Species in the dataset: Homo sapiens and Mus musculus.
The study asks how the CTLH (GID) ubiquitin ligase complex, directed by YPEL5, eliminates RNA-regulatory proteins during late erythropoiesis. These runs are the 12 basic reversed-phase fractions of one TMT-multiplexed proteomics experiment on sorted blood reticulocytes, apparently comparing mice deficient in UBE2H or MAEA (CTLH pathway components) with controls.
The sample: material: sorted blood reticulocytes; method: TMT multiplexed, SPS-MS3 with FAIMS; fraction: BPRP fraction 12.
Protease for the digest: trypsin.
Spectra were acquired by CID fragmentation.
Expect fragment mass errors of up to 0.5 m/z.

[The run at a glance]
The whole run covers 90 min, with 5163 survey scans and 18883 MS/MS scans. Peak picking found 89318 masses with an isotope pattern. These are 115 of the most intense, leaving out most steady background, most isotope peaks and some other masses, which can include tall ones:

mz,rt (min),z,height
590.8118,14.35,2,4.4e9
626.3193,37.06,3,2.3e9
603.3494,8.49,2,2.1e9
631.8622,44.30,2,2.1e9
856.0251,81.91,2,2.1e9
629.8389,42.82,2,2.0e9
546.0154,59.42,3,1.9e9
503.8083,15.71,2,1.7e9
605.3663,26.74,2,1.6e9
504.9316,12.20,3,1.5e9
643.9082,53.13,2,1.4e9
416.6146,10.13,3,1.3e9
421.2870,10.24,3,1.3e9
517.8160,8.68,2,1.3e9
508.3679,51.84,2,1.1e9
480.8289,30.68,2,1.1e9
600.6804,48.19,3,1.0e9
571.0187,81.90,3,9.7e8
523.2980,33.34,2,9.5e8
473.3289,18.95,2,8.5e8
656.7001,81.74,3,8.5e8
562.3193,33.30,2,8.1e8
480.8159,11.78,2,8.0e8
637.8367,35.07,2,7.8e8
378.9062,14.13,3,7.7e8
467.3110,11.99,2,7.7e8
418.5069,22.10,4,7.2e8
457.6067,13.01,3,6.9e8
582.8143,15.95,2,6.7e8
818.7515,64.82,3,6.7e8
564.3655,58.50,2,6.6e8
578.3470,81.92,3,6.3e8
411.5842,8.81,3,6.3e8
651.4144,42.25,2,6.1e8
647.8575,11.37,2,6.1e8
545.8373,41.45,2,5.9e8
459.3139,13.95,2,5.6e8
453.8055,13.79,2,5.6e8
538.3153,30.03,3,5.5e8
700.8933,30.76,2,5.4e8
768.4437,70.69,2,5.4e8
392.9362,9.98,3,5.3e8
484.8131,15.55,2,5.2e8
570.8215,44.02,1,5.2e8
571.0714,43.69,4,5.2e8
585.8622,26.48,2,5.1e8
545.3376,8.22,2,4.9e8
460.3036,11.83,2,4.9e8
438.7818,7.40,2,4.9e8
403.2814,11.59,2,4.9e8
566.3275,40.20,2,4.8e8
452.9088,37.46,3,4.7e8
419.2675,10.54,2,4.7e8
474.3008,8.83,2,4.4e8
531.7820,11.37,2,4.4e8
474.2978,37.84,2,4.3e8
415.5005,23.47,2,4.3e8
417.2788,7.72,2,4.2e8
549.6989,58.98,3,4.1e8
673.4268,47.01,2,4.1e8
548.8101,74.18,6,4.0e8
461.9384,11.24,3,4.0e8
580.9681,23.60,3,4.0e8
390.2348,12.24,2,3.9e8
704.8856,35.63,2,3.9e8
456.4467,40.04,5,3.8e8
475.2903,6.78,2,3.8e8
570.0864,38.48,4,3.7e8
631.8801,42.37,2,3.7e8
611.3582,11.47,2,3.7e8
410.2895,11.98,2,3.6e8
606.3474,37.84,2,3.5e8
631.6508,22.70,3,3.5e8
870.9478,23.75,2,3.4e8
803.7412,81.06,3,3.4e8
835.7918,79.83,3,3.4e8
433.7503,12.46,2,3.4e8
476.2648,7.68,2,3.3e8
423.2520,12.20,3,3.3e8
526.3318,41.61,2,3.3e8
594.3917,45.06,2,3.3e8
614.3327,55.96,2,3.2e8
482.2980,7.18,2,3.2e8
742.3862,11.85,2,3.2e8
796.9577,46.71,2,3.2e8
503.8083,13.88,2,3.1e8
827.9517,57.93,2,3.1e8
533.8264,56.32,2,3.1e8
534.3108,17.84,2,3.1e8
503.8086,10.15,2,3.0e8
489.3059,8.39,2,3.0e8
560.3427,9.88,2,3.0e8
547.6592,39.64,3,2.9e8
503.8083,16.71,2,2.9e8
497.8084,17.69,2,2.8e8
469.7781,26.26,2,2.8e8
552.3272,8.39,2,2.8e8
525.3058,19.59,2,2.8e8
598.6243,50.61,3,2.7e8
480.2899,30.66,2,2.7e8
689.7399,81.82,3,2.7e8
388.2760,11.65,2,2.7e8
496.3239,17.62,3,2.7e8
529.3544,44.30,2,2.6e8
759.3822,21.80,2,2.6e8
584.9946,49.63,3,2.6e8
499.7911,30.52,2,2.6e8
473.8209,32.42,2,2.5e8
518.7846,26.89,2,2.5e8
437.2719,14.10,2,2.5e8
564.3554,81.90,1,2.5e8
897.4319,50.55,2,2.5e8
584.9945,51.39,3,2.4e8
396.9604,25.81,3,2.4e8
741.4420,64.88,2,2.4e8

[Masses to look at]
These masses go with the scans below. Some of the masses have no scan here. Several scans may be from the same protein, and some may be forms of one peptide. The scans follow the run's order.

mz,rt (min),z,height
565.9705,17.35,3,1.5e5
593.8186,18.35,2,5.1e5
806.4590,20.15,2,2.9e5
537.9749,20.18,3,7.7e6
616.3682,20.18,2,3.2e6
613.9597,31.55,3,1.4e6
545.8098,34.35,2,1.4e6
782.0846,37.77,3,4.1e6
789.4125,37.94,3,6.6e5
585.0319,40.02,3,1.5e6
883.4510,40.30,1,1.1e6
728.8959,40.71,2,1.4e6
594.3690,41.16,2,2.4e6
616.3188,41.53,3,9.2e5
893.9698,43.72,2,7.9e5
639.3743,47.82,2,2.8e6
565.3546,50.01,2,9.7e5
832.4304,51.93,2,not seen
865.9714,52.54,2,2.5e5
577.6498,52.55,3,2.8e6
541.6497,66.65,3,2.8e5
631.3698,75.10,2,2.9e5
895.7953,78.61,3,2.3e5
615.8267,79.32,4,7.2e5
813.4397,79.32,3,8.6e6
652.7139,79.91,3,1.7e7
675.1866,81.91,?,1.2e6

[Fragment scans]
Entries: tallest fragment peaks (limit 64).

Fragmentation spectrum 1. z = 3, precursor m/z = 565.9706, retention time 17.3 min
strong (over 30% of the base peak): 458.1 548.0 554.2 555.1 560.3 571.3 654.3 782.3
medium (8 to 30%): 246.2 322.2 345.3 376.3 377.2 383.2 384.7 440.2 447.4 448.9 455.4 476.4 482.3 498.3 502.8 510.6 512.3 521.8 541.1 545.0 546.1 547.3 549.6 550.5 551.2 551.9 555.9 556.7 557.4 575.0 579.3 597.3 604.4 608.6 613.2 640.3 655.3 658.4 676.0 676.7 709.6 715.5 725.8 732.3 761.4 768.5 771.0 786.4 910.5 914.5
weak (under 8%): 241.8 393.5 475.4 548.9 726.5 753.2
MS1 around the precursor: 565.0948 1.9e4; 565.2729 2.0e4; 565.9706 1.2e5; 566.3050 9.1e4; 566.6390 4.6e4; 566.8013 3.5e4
Best hit: (tmt)-DILSQQQGDHVAR (near certain)
Source protein: Calcium-binding and coiled-coil domain-containing protein 1 (Calcoco1, Q8CGU1)
Matched peaks:
246.2	y2
482.3	y4
241.8	y4 2+
597.3	y5
654.3	y6
782.3	y7
910.5	y8
571.3	b3
658.4	b4
786.4	b5
914.5	b6
521.8	b7 2+
725.8	b11 2+
761.4	b12 2+
440.2	b2-H2O
345.3	y3 or b1
458.1	b6 2+ or b2
676.7	y12 2+ or b10 2+
560.3	precursor-H2O 3+
655.3	y6 13C

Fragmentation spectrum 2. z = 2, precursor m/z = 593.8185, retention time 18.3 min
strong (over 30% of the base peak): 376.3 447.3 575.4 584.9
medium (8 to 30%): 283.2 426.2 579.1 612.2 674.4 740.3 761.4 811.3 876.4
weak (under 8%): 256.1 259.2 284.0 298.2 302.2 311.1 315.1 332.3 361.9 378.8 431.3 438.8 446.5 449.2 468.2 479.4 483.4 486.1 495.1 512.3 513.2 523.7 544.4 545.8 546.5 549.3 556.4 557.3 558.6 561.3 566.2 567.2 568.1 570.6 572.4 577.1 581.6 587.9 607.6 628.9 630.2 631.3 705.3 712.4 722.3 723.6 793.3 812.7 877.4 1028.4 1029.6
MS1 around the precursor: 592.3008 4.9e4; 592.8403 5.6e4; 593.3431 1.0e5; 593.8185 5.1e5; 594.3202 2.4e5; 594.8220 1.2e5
Best hit: YFDSVQAK(tmt) (near certain)
Source protein: E3 ubiquitin-protein ligase UBR2 (Ubr2, Q6WKZ8)
Matched peaks:
376.3	y1
447.3	y2
575.4	y3
674.4	y4
761.4	y5
876.4	y6
438.8	y6 2+
311.1	b2
426.2	b3
513.2	b4
612.2	b5
740.3	b6
811.3	b7
557.3	y3-H2O
495.1	b4-H2O
722.3	b6-H2O
793.3	b7-H2O
283.2	a2
712.4	a6
584.9	precursor-H2O 2+
877.4	y6 13C

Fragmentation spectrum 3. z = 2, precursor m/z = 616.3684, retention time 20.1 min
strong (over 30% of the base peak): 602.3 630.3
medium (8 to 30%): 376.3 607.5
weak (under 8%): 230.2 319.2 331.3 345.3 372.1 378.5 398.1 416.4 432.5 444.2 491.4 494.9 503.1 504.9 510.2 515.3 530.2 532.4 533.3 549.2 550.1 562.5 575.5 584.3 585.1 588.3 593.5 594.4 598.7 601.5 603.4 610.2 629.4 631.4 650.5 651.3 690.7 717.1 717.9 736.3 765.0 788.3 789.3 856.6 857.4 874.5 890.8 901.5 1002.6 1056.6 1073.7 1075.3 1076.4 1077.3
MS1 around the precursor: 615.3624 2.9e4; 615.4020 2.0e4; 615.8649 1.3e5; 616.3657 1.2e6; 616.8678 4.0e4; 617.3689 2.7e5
Best hit: (tmt)-TIADPEK(tmt) (near certain)
Source protein: E3 ubiquitin-protein ligase UBR2 (Ubr2, Q6WKZ8)
Matched peaks:
376.3	y1
602.3	y3
788.3	y5
901.5	y6
331.3	b1
444.2	b2
515.3	b3
630.3	b4
584.3	y3-H2O
607.5	precursor-H2O 2+
603.4	y3 13C
631.4	b4 13C
789.3	y5 13C

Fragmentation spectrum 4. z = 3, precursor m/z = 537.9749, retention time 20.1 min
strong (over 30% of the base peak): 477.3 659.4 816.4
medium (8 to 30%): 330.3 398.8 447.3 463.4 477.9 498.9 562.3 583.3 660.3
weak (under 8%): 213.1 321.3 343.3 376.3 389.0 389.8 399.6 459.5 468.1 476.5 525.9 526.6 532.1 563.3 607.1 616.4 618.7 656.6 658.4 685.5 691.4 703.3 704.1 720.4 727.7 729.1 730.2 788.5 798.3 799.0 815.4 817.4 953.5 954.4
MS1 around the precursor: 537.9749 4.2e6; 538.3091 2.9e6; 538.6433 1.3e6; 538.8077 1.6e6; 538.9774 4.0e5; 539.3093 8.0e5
Best hit: (tmt)-AVSESLHPDAK(tmt) (near certain)
Source protein: Type II inositol 1,4,5-trisphosphate 5-phosphatase (Inpp5b, Q8K337)
Matched peaks:
376.3	y1
447.3	y2
562.3	y3
659.4	y4
330.3	y4 2+
398.8	y5 2+
498.9	y7 2+
616.4	b4
703.3	b5
816.4	b6
953.5	b7
477.3	b7 2+
525.9	b8 2+
583.3	b9 2+
618.7	b10 2+
389.8	y5-H2O 2+
343.3	b5-H2O 2+
532.1	precursor-H2O 3+
563.3	y3 13C
660.3	y4 13C
704.1	b5 13C
817.4	b6 13C
954.4	b7 13C

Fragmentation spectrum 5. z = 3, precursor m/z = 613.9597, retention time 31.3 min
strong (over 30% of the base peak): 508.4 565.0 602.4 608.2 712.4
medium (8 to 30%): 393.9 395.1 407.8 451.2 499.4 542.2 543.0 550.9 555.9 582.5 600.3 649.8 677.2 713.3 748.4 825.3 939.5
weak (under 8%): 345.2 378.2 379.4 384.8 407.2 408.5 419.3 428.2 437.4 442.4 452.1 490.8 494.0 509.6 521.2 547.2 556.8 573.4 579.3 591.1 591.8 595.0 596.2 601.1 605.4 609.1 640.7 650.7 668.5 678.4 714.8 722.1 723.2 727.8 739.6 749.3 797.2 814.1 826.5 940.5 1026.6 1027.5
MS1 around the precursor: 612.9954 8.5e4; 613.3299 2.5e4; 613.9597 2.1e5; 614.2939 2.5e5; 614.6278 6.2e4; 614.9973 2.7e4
Best hit: (tmt)-DC(cam)GDHSNLVAFYGR (near certain)
Source protein: 2-5A-dependent ribonuclease (Rnasel, Q05921)
Matched peaks:
395.1	y3
542.2	y4
712.4	y6
825.3	y7
939.5	y8
1026.6	y9
582.5	y10 2+
668.5	y12 2+
748.4	y13 2+
345.2	b1
677.2	b4
407.8	b5 2+
451.2	b6 2+
508.4	b7 2+
565.0	b8 2+
649.8	b10 2+
378.2	y3-NH3
555.9	b8-H2O 2+
499.4	b7-H2O 2+ or y13 3+
608.2	precursor-H2O 3+
678.4	b4 13C
713.3	y6 13C
940.5	y8 13C

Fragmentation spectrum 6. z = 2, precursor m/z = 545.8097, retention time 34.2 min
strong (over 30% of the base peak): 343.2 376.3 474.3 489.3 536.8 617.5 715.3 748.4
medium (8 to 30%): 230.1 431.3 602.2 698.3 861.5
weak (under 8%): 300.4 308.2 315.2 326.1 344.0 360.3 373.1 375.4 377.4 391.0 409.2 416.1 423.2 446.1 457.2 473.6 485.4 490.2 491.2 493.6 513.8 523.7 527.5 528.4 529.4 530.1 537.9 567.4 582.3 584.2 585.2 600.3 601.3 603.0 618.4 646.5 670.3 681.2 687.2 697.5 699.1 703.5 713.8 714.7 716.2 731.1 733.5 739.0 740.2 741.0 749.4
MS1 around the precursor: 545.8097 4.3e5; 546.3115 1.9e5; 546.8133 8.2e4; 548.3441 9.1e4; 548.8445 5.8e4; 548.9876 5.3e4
Best hit: NDLMQLK(tmt) (near certain)
Source protein: Calcium-binding and coiled-coil domain-containing protein 1 (Calcoco1, Q8CGU1)
Matched peaks:
376.3	y1
489.3	y2
617.5	y3
748.4	y4
861.5	y5
431.3	y5 2+
230.1	b2
343.2	b3
474.3	b4
602.2	b5
715.3	b6
600.3	y3-NH3
457.2	b4-NH3
584.2	b5-H2O
585.2	b5-NH3
698.3	b6-NH3
315.2	a3
536.8	precursor-H2O 2+
377.4	y1 13C
490.2	y2 13C
601.3	y3-NH3 13C
603.0	b5 13C
618.4	y3 13C
716.2	b6 13C
749.4	y4 13C

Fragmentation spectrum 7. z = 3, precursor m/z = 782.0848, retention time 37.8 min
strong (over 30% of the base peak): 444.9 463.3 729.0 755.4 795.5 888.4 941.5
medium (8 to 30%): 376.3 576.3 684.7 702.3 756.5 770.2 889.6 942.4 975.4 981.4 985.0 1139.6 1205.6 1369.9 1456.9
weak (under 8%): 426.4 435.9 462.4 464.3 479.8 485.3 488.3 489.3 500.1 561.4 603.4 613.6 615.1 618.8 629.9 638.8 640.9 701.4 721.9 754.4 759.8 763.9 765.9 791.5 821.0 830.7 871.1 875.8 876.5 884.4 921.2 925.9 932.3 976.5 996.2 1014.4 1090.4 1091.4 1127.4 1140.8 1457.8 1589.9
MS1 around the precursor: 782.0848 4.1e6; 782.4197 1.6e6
Best hit: (tmt)-AALQAAPESADDSPSQLSK(tmt) (near certain)
Source protein: Forkhead box protein O3 (Foxo3, Q9WVH4)
Matched peaks:
376.3	y1
463.3	y2
576.3	y3
791.5	y5
888.4	y6
444.9	y6 2+
975.4	y7
488.3	y7 2+
1090.4	y8
1205.6	y9
603.4	y9 2+
638.8	y10 2+
1589.9	y13
795.5	y13 2+
485.3	b3
755.4	b6
981.4	b8
1139.6	b10
1369.9	b12
1456.9	b13
729.0	b13 2+
821.0	b15 2+
941.5	b17 2+
985.0	b18 2+
561.4	b10-H2O 2+
618.8	b11-H2O 2+
464.3	y2 13C
756.5	b6 13C
889.6	y6 13C
976.5	y7 13C
1091.4	y8 13C
1457.8	b13 13C

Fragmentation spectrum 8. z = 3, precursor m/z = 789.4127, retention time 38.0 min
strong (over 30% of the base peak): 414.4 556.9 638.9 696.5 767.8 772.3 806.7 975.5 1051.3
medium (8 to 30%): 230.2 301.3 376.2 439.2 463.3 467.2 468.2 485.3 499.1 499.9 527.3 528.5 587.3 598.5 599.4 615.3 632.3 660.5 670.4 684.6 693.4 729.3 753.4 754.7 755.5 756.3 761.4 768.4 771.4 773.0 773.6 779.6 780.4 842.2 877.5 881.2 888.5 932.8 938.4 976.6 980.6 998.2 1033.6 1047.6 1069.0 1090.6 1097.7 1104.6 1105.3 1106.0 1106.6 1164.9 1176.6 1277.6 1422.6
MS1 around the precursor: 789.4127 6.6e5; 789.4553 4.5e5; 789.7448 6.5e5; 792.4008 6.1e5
Compared with scan 7, this peptide measures about 21.98 Da heavier. Recurring here: scan 7's b3, y1, y2, y6 and y7. Shifted by that mass, divided by the ion's charge: scan 7's y13 2+ to 806.7.
Best hit: (tmt)-AALQAAPESADDSPSQLSK(tmt) and a sodium ion in place of a proton (+21.982 Da), position not fixed by the fragments (very likely)
Source protein: Forkhead box protein O3 (Foxo3, Q9WVH4)
Matched peaks:
376.2	y1
463.3	y2
888.5	y6
975.5	y7
806.7	y13 2+
842.2	y14 2+
877.5	y15 2+
998.2	y17 2+
1033.6	y18 2+
301.3	b1
485.3	b3
684.6	b5
696.5	b12 2+
779.6	b14-H2O 2+
638.9	y10 2+ or b11 2+
1090.6	y8 or b9
976.6	y7 13C

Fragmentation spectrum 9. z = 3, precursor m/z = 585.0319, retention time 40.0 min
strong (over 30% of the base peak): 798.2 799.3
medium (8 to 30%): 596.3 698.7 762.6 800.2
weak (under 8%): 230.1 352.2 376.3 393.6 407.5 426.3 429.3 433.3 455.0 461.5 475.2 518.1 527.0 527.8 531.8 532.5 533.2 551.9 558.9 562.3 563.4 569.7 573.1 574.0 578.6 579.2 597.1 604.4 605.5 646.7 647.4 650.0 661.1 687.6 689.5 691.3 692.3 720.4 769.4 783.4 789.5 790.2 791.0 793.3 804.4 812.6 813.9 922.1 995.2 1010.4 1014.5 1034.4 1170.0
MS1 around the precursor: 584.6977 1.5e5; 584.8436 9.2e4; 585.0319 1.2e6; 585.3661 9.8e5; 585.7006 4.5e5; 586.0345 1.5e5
Best hit: no confident match

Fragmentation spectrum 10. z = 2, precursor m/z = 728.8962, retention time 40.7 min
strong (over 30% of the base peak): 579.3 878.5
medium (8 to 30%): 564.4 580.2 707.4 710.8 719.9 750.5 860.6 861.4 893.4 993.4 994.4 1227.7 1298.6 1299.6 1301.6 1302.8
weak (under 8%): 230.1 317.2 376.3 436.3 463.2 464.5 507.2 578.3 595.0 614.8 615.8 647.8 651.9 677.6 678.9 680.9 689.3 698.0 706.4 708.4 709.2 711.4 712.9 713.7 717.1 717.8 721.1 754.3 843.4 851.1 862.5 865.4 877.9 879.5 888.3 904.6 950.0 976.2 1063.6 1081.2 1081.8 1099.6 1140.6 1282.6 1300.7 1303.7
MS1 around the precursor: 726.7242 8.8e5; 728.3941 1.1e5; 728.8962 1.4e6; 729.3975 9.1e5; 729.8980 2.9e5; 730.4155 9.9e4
Best hit: (tmt)-SFDQWTSK(tmt) (near certain)
Source protein: 2-5A-dependent ribonuclease (Rnasel, Q05921)
Matched peaks:
376.3	y1
463.2	y2
564.4	y3
750.5	y4
878.5	y5
993.4	y6
1140.6	y7
317.2	b1
579.3	b3
707.4	b4
893.4	b5
994.4	b6
860.6	y5-H2O
861.4	y5-NH3
689.3	b4-H2O
436.3	a2
865.4	a5
719.9	precursor-H2O 2+
580.2	b3 13C
708.4	b4 13C
862.5	y5-NH3 13C
879.5	y5 13C

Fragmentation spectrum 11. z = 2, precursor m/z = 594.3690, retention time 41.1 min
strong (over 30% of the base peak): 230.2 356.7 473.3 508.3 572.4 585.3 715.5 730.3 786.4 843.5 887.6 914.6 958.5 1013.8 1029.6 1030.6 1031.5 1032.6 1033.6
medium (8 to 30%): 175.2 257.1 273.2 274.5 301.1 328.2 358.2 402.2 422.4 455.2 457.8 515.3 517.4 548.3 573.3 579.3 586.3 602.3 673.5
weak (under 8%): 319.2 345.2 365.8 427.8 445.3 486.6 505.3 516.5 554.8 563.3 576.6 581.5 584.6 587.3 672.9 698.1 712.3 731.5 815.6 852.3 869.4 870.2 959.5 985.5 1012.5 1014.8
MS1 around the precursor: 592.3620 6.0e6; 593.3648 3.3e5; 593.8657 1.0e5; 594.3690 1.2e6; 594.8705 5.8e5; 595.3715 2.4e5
Best hit: (tmt)-ATALSGLAVR (near certain)
Source protein: Small integral membrane protein 10-like protein 3 (Smim10l3, Q5U425)
Matched peaks:
175.2	y1
345.2	y3
515.3	y5
602.3	y6
715.5	y7
358.2	y7 2+
786.4	y8
887.6	y9
301.1	b1
402.2	b2
473.3	b3
586.3	b4
730.3	b6
843.5	b7
914.6	b8
257.1	y2-NH3
328.2	y3-NH3
869.4	y9-H2O
455.2	b3-H2O
712.3	b6-H2O
273.2	a1
445.3	a3
985.5	a9
585.3	precursor-H2O 2+
587.3	b4 13C
731.5	b6 13C

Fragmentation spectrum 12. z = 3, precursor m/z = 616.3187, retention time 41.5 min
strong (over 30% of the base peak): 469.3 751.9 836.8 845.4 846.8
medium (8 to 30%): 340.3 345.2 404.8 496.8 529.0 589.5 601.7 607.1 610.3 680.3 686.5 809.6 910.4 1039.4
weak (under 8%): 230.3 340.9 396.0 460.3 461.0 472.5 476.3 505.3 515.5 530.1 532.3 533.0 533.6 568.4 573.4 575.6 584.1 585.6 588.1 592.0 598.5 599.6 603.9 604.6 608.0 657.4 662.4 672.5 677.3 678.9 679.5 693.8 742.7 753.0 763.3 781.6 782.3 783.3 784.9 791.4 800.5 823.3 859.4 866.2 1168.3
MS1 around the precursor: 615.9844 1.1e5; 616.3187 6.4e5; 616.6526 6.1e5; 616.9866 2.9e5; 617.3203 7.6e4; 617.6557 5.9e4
Best hit: (tmt)-DMGFTEEEFK(tmt)R (near certain)
Source protein: Adenosine deaminase (Ada, P03958)
Matched peaks:
679.5	y3
340.3	y3 2+
404.8	y4 2+
469.3	y5 2+
686.5	y9 2+
751.9	y10 2+
345.2	b1
476.3	b2
680.3	b4
910.4	b6
1039.4	b7
836.8	b10 2+
505.3	a3
610.3	precursor-H2O 3+

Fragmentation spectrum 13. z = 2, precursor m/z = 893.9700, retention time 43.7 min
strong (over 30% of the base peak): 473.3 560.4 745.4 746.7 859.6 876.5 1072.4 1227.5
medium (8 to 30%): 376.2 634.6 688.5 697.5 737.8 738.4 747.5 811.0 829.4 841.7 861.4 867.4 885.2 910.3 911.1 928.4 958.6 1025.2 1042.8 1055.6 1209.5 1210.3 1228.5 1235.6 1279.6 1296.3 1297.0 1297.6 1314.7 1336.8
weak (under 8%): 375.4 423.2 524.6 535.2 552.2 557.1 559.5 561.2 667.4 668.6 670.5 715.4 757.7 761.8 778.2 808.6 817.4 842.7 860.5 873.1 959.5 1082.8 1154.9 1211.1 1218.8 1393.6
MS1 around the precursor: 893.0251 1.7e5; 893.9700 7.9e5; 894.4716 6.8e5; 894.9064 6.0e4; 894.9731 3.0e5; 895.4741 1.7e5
Best hit: FFVGTYNVNGQSPK(tmt) (near certain)
Source protein: Type II inositol 1,4,5-trisphosphate 5-phosphatase (Inpp5b, Q8K337)
Matched peaks:
473.3	y2
560.4	y3
745.4	y5
859.6	y6
958.6	y7
1072.4	y8
1235.6	y9
1336.8	y10
697.5	y11 2+
552.2	b5
715.4	b6
829.4	b7
928.4	b8
1227.5	b11
1314.7	b12
670.5	y4-H2O
1055.6	y8-NH3
535.2	b5-NH3
910.3	b8-H2O
1297.6	b12-NH3
423.2	a4
376.2	y1 or b3-H2O
688.5	y4 or y11-H2O 2+
885.2	precursor-H2O 2+
561.2	y3 13C
860.5	y6 13C
959.5	y7 13C
1228.5	b11 13C

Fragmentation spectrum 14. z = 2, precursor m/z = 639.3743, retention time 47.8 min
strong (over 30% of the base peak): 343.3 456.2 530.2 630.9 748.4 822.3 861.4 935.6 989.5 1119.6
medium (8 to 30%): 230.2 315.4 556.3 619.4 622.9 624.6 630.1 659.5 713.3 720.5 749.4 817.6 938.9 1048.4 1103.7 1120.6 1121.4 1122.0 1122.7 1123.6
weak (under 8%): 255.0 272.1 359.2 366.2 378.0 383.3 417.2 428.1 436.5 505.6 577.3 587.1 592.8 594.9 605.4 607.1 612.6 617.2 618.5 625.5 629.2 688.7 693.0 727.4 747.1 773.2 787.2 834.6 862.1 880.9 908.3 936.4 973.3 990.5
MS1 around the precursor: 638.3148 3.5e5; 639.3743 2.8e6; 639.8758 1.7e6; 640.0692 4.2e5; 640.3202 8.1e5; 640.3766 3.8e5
Best hit: (tmt)-LLYEIQNR (near certain)
Source protein: OTU domain-containing protein 4 (Otud4, B2RRE7)
Matched peaks:
417.2	y3
530.2	y4
659.5	y5
822.3	y6
935.6	y7
343.3	b1
456.2	b2
619.4	b3
748.4	b4
861.4	b5
989.5	b6
1103.7	b7
272.1	y2-NH3
315.4	a1
720.5	a4
630.1	precursor-H2O 2+
749.4	b4 13C
936.4	y7 13C
990.5	b6 13C

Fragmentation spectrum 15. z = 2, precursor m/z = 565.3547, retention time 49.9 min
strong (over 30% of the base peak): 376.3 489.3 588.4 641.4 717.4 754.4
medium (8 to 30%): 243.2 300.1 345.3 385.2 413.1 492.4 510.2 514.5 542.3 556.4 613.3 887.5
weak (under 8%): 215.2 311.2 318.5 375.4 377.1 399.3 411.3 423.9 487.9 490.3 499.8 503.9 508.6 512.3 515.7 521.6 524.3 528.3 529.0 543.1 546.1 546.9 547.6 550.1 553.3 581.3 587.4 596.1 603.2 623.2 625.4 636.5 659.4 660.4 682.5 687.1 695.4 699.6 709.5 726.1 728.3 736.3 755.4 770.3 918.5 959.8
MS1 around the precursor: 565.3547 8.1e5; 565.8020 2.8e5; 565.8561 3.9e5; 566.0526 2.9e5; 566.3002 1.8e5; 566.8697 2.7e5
Best hit: IEGLEVLK(tmt) (near certain)
Source protein: Protein phosphatase 1 regulatory subunit 7 (Ppp1r7, Q3UM45)
Matched peaks:
376.3	y1
489.3	y2
588.4	y3
717.4	y4
887.5	y6
243.2	b2
300.1	b3
413.1	b4
542.3	b5
641.4	b6
754.4	b7
524.3	b5-H2O
623.2	b6-H2O
736.3	b7-H2O
215.2	a2
385.2	a4
613.3	a6
556.4	precursor-H2O 2+
377.1	y1 13C
490.3	y2 13C
543.1	b5 13C
755.4	b7 13C

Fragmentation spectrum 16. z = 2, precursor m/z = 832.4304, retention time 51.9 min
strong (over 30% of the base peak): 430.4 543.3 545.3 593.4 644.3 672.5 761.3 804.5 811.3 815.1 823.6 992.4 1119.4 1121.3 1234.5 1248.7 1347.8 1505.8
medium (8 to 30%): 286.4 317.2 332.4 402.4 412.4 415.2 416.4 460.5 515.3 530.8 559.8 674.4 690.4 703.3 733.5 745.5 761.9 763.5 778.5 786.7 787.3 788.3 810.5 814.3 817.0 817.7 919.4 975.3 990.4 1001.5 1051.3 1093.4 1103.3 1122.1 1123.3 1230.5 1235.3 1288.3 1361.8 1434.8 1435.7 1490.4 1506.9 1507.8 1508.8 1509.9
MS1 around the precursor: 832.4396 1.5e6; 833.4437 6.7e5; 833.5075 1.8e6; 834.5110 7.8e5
Best hit: (tmt)-SLLEC(cam)SAEEIAGR (near certain)
Source protein: E3 ubiquitin-protein ligase UBR2 (Ubr2, Q6WKZ8)
Matched peaks:
416.4	y4
545.3	y5
674.4	y6
745.5	y7
992.4	y9
1121.3	y10
1234.5	y11
1347.8	y12
317.2	b1
430.4	b2
543.3	b3
672.5	b4
919.4	b6
990.4	b7
1119.4	b8
1248.7	b9
1361.8	b10
975.3	y9-NH3
412.4	b2-H2O
1230.5	b9-H2O
402.4	a2
515.3	a3
644.3	a4
804.5	a5
814.3	b5-H2O or y8-H2O
823.6	precursor-H2O 2+
1235.3	y11 13C

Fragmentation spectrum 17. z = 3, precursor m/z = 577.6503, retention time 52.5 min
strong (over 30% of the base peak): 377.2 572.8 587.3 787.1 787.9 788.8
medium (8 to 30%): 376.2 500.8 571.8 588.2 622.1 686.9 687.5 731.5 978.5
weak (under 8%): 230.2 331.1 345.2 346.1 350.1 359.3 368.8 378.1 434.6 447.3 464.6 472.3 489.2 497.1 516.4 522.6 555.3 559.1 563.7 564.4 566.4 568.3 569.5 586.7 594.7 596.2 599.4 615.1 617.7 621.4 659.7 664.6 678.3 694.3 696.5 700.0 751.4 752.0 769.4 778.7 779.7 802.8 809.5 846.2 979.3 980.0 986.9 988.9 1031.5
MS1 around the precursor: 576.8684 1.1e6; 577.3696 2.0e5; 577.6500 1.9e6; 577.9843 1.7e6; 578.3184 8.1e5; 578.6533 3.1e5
Best hit: (tmt)-ELDLYDNQIK(tmt) with a sodium ion in place of a proton (+21.982 Da) (unlocalised) (very likely)
Source protein: Protein phosphatase 1 regulatory subunit 7 (Ppp1r7, Q3UM45)
Matched peaks:
376.2	y1
489.2	y2
731.5	y4
1031.5	y6
516.4	y6 2+
572.8	y7 2+
686.9	y9 2+
587.3	b3
500.8	b6 2+
622.1	b8 2+
599.4	y3-H2O
571.8	precursor-H2O 3+
588.2	b3 13C

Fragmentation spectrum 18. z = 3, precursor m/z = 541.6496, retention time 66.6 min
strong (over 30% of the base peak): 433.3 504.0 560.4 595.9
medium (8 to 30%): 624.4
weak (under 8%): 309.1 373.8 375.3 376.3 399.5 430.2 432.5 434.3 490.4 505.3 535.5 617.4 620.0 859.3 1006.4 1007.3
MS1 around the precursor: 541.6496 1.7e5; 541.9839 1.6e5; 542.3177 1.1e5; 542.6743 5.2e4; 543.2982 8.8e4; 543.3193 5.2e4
Best hit: (tmt)-EC(cam)QVLFLAGK(tmt) (near certain)
Source protein: E3 ubiquitin-protein ligase UBR2 (Ubr2, Q6WKZ8)
Matched peaks:
376.3	y1
433.3	y2
617.4	y4
309.1	y4 2+
859.3	b5
1006.4	b6
560.4	b7 2+
595.9	b8 2+
624.4	b9 2+
504.0	b6 2+ or y3
535.5	precursor-H2O 3+
434.3	y2 13C
1007.3	b6 13C

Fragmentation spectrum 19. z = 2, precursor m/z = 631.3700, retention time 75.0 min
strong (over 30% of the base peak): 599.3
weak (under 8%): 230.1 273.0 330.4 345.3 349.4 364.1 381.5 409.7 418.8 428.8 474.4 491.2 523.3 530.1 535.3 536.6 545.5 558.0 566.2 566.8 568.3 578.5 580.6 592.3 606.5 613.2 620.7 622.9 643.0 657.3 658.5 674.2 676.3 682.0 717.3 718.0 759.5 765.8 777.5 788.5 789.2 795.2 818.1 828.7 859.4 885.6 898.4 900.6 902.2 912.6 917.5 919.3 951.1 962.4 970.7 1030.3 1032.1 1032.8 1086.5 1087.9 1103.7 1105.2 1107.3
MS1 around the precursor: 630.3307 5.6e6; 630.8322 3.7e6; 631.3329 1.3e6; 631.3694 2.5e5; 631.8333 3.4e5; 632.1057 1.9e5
Best hit: (tmt)-LMAIC(cam)VLGR (very likely)
Source protein: Insulin-degrading enzyme (Ide, Q9JHR7)
Matched peaks:
788.5	y7
474.4	b2
545.5	b3
658.5	b4
917.5	b6

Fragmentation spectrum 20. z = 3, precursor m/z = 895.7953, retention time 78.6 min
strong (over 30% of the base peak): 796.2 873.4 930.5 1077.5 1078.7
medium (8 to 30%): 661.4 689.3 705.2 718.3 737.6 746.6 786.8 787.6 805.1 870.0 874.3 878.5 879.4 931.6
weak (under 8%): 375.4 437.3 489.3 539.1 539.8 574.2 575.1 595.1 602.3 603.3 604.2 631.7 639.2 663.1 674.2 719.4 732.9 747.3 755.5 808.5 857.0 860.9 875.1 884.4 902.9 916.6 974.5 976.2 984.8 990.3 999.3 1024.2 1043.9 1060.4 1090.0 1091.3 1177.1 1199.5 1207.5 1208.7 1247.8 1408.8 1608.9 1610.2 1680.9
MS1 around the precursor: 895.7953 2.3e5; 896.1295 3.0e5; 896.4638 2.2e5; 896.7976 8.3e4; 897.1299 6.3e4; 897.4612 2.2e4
Best hit: (tmt)-SSGLGSPTGSFNSTVFGPSSLNSLR (near certain)
Source protein: Forkhead box protein O3 (Foxo3, Q9WVH4)
Matched peaks:
489.3	y4
602.3	y5
689.3	y6
873.4	y8
437.3	y8 2+
930.5	y9
1077.5	y10
639.2	y12 2+
857.0	y16 2+
574.2	b4
718.3	b6
916.6	b8
1207.5	b11
661.4	b12 2+
705.2	b13 2+
755.5	b14 2+
1608.9	b15
805.1	b15 2+
878.5	b16 2+
1199.5	b23 2+
746.6	b14-H2O 2+
796.2	b15-H2O 2+
1090.0	b21-H2O 2+
603.3	a5
719.4	b6 13C
874.3	y8 13C
931.6	y9 13C

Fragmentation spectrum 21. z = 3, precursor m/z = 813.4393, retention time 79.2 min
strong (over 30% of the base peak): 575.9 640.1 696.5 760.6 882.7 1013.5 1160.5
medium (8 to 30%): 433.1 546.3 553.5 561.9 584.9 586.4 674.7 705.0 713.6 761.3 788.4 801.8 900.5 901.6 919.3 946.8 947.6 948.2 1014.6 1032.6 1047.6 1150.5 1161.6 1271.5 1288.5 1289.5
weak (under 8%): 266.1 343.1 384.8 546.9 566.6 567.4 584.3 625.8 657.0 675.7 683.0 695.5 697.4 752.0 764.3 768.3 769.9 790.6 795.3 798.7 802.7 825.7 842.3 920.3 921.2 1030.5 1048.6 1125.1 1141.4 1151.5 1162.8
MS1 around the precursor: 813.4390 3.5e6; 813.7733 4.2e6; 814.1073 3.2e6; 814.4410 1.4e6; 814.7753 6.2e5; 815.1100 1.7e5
Best hit: (tmt)-IENLSNLHQLQMLELGSNR (toss-up); else (tmt)-IENISNLHQLQMLELGSNR (toss-up)
I/L variants: identical fragment masses.
Source protein: Protein phosphatase 1 regulatory subunit 7 (Ppp1r7, Q3UM45)
Matched peaks under the best match:
433.1	y4
546.3	y5
788.4	y7
919.3	y8
1047.6	y9
1160.5	y10
1288.5	y11
713.6	y12 2+
769.9	y13 2+
343.1	b1
586.4	b3
900.5	b6
1013.5	b7
1150.5	b8
575.9	b8 2+
640.1	b9 2+
696.5	b10 2+
760.6	b11 2+
882.7	b13 2+
946.8	b14 2+
768.3	b5-H2O
901.6	b6 13C
920.3	y8 13C
1014.6	b7 13C
1151.5	b8 13C
1161.6	y10 13C

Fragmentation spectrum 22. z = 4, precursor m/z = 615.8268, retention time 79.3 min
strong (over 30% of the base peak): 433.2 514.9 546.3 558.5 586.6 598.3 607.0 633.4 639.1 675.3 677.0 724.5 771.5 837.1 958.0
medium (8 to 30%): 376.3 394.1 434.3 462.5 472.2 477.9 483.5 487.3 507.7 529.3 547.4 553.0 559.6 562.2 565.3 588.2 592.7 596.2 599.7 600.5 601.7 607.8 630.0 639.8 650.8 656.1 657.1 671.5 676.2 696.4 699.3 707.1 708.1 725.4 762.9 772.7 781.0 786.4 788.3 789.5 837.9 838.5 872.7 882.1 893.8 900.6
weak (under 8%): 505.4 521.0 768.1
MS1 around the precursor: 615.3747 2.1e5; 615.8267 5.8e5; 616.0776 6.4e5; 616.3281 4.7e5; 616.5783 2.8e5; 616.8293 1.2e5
Best hit: no reliable match

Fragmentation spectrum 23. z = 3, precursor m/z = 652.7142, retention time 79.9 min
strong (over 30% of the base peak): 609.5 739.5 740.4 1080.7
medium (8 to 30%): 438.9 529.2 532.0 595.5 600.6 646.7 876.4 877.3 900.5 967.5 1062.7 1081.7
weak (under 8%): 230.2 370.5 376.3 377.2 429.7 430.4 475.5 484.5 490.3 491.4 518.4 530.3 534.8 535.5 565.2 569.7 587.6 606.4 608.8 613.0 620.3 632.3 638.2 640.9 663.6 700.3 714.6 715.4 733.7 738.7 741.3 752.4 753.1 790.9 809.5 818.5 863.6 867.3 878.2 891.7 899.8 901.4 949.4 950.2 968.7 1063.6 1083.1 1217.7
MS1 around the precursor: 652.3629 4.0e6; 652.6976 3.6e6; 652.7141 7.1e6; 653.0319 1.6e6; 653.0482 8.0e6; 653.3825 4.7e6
Best hit: (tmt)-FLYVGGTLHPLPSGLR (near certain)
Source protein: Protoporphyrinogen oxidase (Ppox, P51175)
Matched peaks:
529.2	y5
739.5	y7
876.4	y8
438.9	y8 2+
377.2	b1
490.3	b2
752.4	b4
809.5	b5
967.5	b7
1080.7	b8
1217.7	b9
609.5	b9 2+
714.6	b11 2+
891.7	b15 2+
1062.7	b8-H2O
532.0	b8-H2O 2+
600.6	b9-H2O 2+
646.7	precursor-H2O 3+
530.3	y5 13C
740.4	y7 13C
968.7	b7 13C
1063.6	b8-H2O 13C
1081.7	b8 13C

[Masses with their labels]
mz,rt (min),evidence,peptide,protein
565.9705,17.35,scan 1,(tmt)-DILSQQQGDHVAR,Calcoco1
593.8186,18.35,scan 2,YFDSVQAK(tmt),Ubr2
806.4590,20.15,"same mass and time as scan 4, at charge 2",(tmt)-AVSESLHPDAK(tmt),Inpp5b
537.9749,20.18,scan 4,(tmt)-AVSESLHPDAK(tmt),Inpp5b
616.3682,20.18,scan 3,(tmt)-TIADPEK(tmt),Ubr2
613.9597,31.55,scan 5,(tmt)-DC(cam)GDHSNLVAFYGR,Rnasel
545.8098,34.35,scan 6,NDLMQLK(tmt),Calcoco1
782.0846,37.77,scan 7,(tmt)-AALQAAPESADDSPSQLSK(tmt),Foxo3
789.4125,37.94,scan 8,(tmt)-AALQAAPESADDSPSQLSK(tmt) + a sodium ion in place of a proton (+21.982 Da) (site open),Foxo3
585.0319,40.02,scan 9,unknown,-
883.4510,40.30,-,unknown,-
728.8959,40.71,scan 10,(tmt)-SFDQWTSK(tmt),Rnasel
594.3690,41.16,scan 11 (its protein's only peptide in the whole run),(tmt)-ATALSGLAVR,Smim10l3 (rests on one peptide)
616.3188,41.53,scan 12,(tmt)-DMGFTEEEFK(tmt)R,Ada
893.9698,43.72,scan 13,FFVGTYNVNGQSPK(tmt),Inpp5b
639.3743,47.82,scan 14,(tmt)-LLYEIQNR,Otud4
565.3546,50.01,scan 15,IEGLEVLK(tmt),Ppp1r7
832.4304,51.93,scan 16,(tmt)-SLLEC(cam)SAEEIAGR,Ubr2
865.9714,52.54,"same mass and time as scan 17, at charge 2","(tmt)-ELDLYDNQIK(tmt) plus a sodium ion in place of a proton (+21.982 Da), site not determined",Ppp1r7
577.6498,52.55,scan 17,"(tmt)-ELDLYDNQIK(tmt) and a sodium ion in place of a proton (+21.982 Da), position not fixed by the fragments",Ppp1r7
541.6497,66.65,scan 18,(tmt)-EC(cam)QVLFLAGK(tmt),Ubr2
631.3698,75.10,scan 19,(tmt)-LMAIC(cam)VLGR,Ide
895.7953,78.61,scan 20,(tmt)-SSGLGSPTGSFNSTVFGPSSLNSLR,Foxo3
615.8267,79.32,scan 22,unknown,-
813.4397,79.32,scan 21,(tmt)-IENLSNLHQLQMLELGSNR (I or L uncertain),Ppp1r7
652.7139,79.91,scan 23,(tmt)-FLYVGGTLHPLPSGLR,Ppox
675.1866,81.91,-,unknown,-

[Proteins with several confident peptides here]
- Scans 1 and 6: 2 peptides of Calcium-binding and coiled-coil domain-containing protein 1 (Calcoco1, Q8CGU1). These scans cover residues 161-167 and 217-229 of its 691 residues.
- Scans 2, 3, 16 and 18: 4 peptides of E3 ubiquitin-protein ligase UBR2 (Ubr2, Q6WKZ8). These scans cover residues 15-27, 1143-1149, 1180-1187 and 1678-1687 of its 1755 residues.
- Scans 4 and 13: 2 peptides of Type II inositol 1,4,5-trisphosphate 5-phosphatase (Inpp5b, Q8K337). These scans cover residues 347-360 and 405-415 of its 993 residues.
- Scans 5 and 10: 2 peptides of 2-5A-dependent ribonuclease (Rnasel, Q05921). These scans cover residues 409-422 and 626-633 of its 735 residues.
- Scans 7, 8 and 20: 2 peptides of Forkhead box protein O3 (Foxo3, Q9WVH4). These scans cover residues 271-289 and 419-443 of its 672 residues.
- Scans 15, 17 and 21: 3 peptides of Protein phosphatase 1 regulatory subunit 7 (Ppp1r7, Q3UM45). These scans cover residues 92-99, 125-134 and 180-198 of its 361 residues.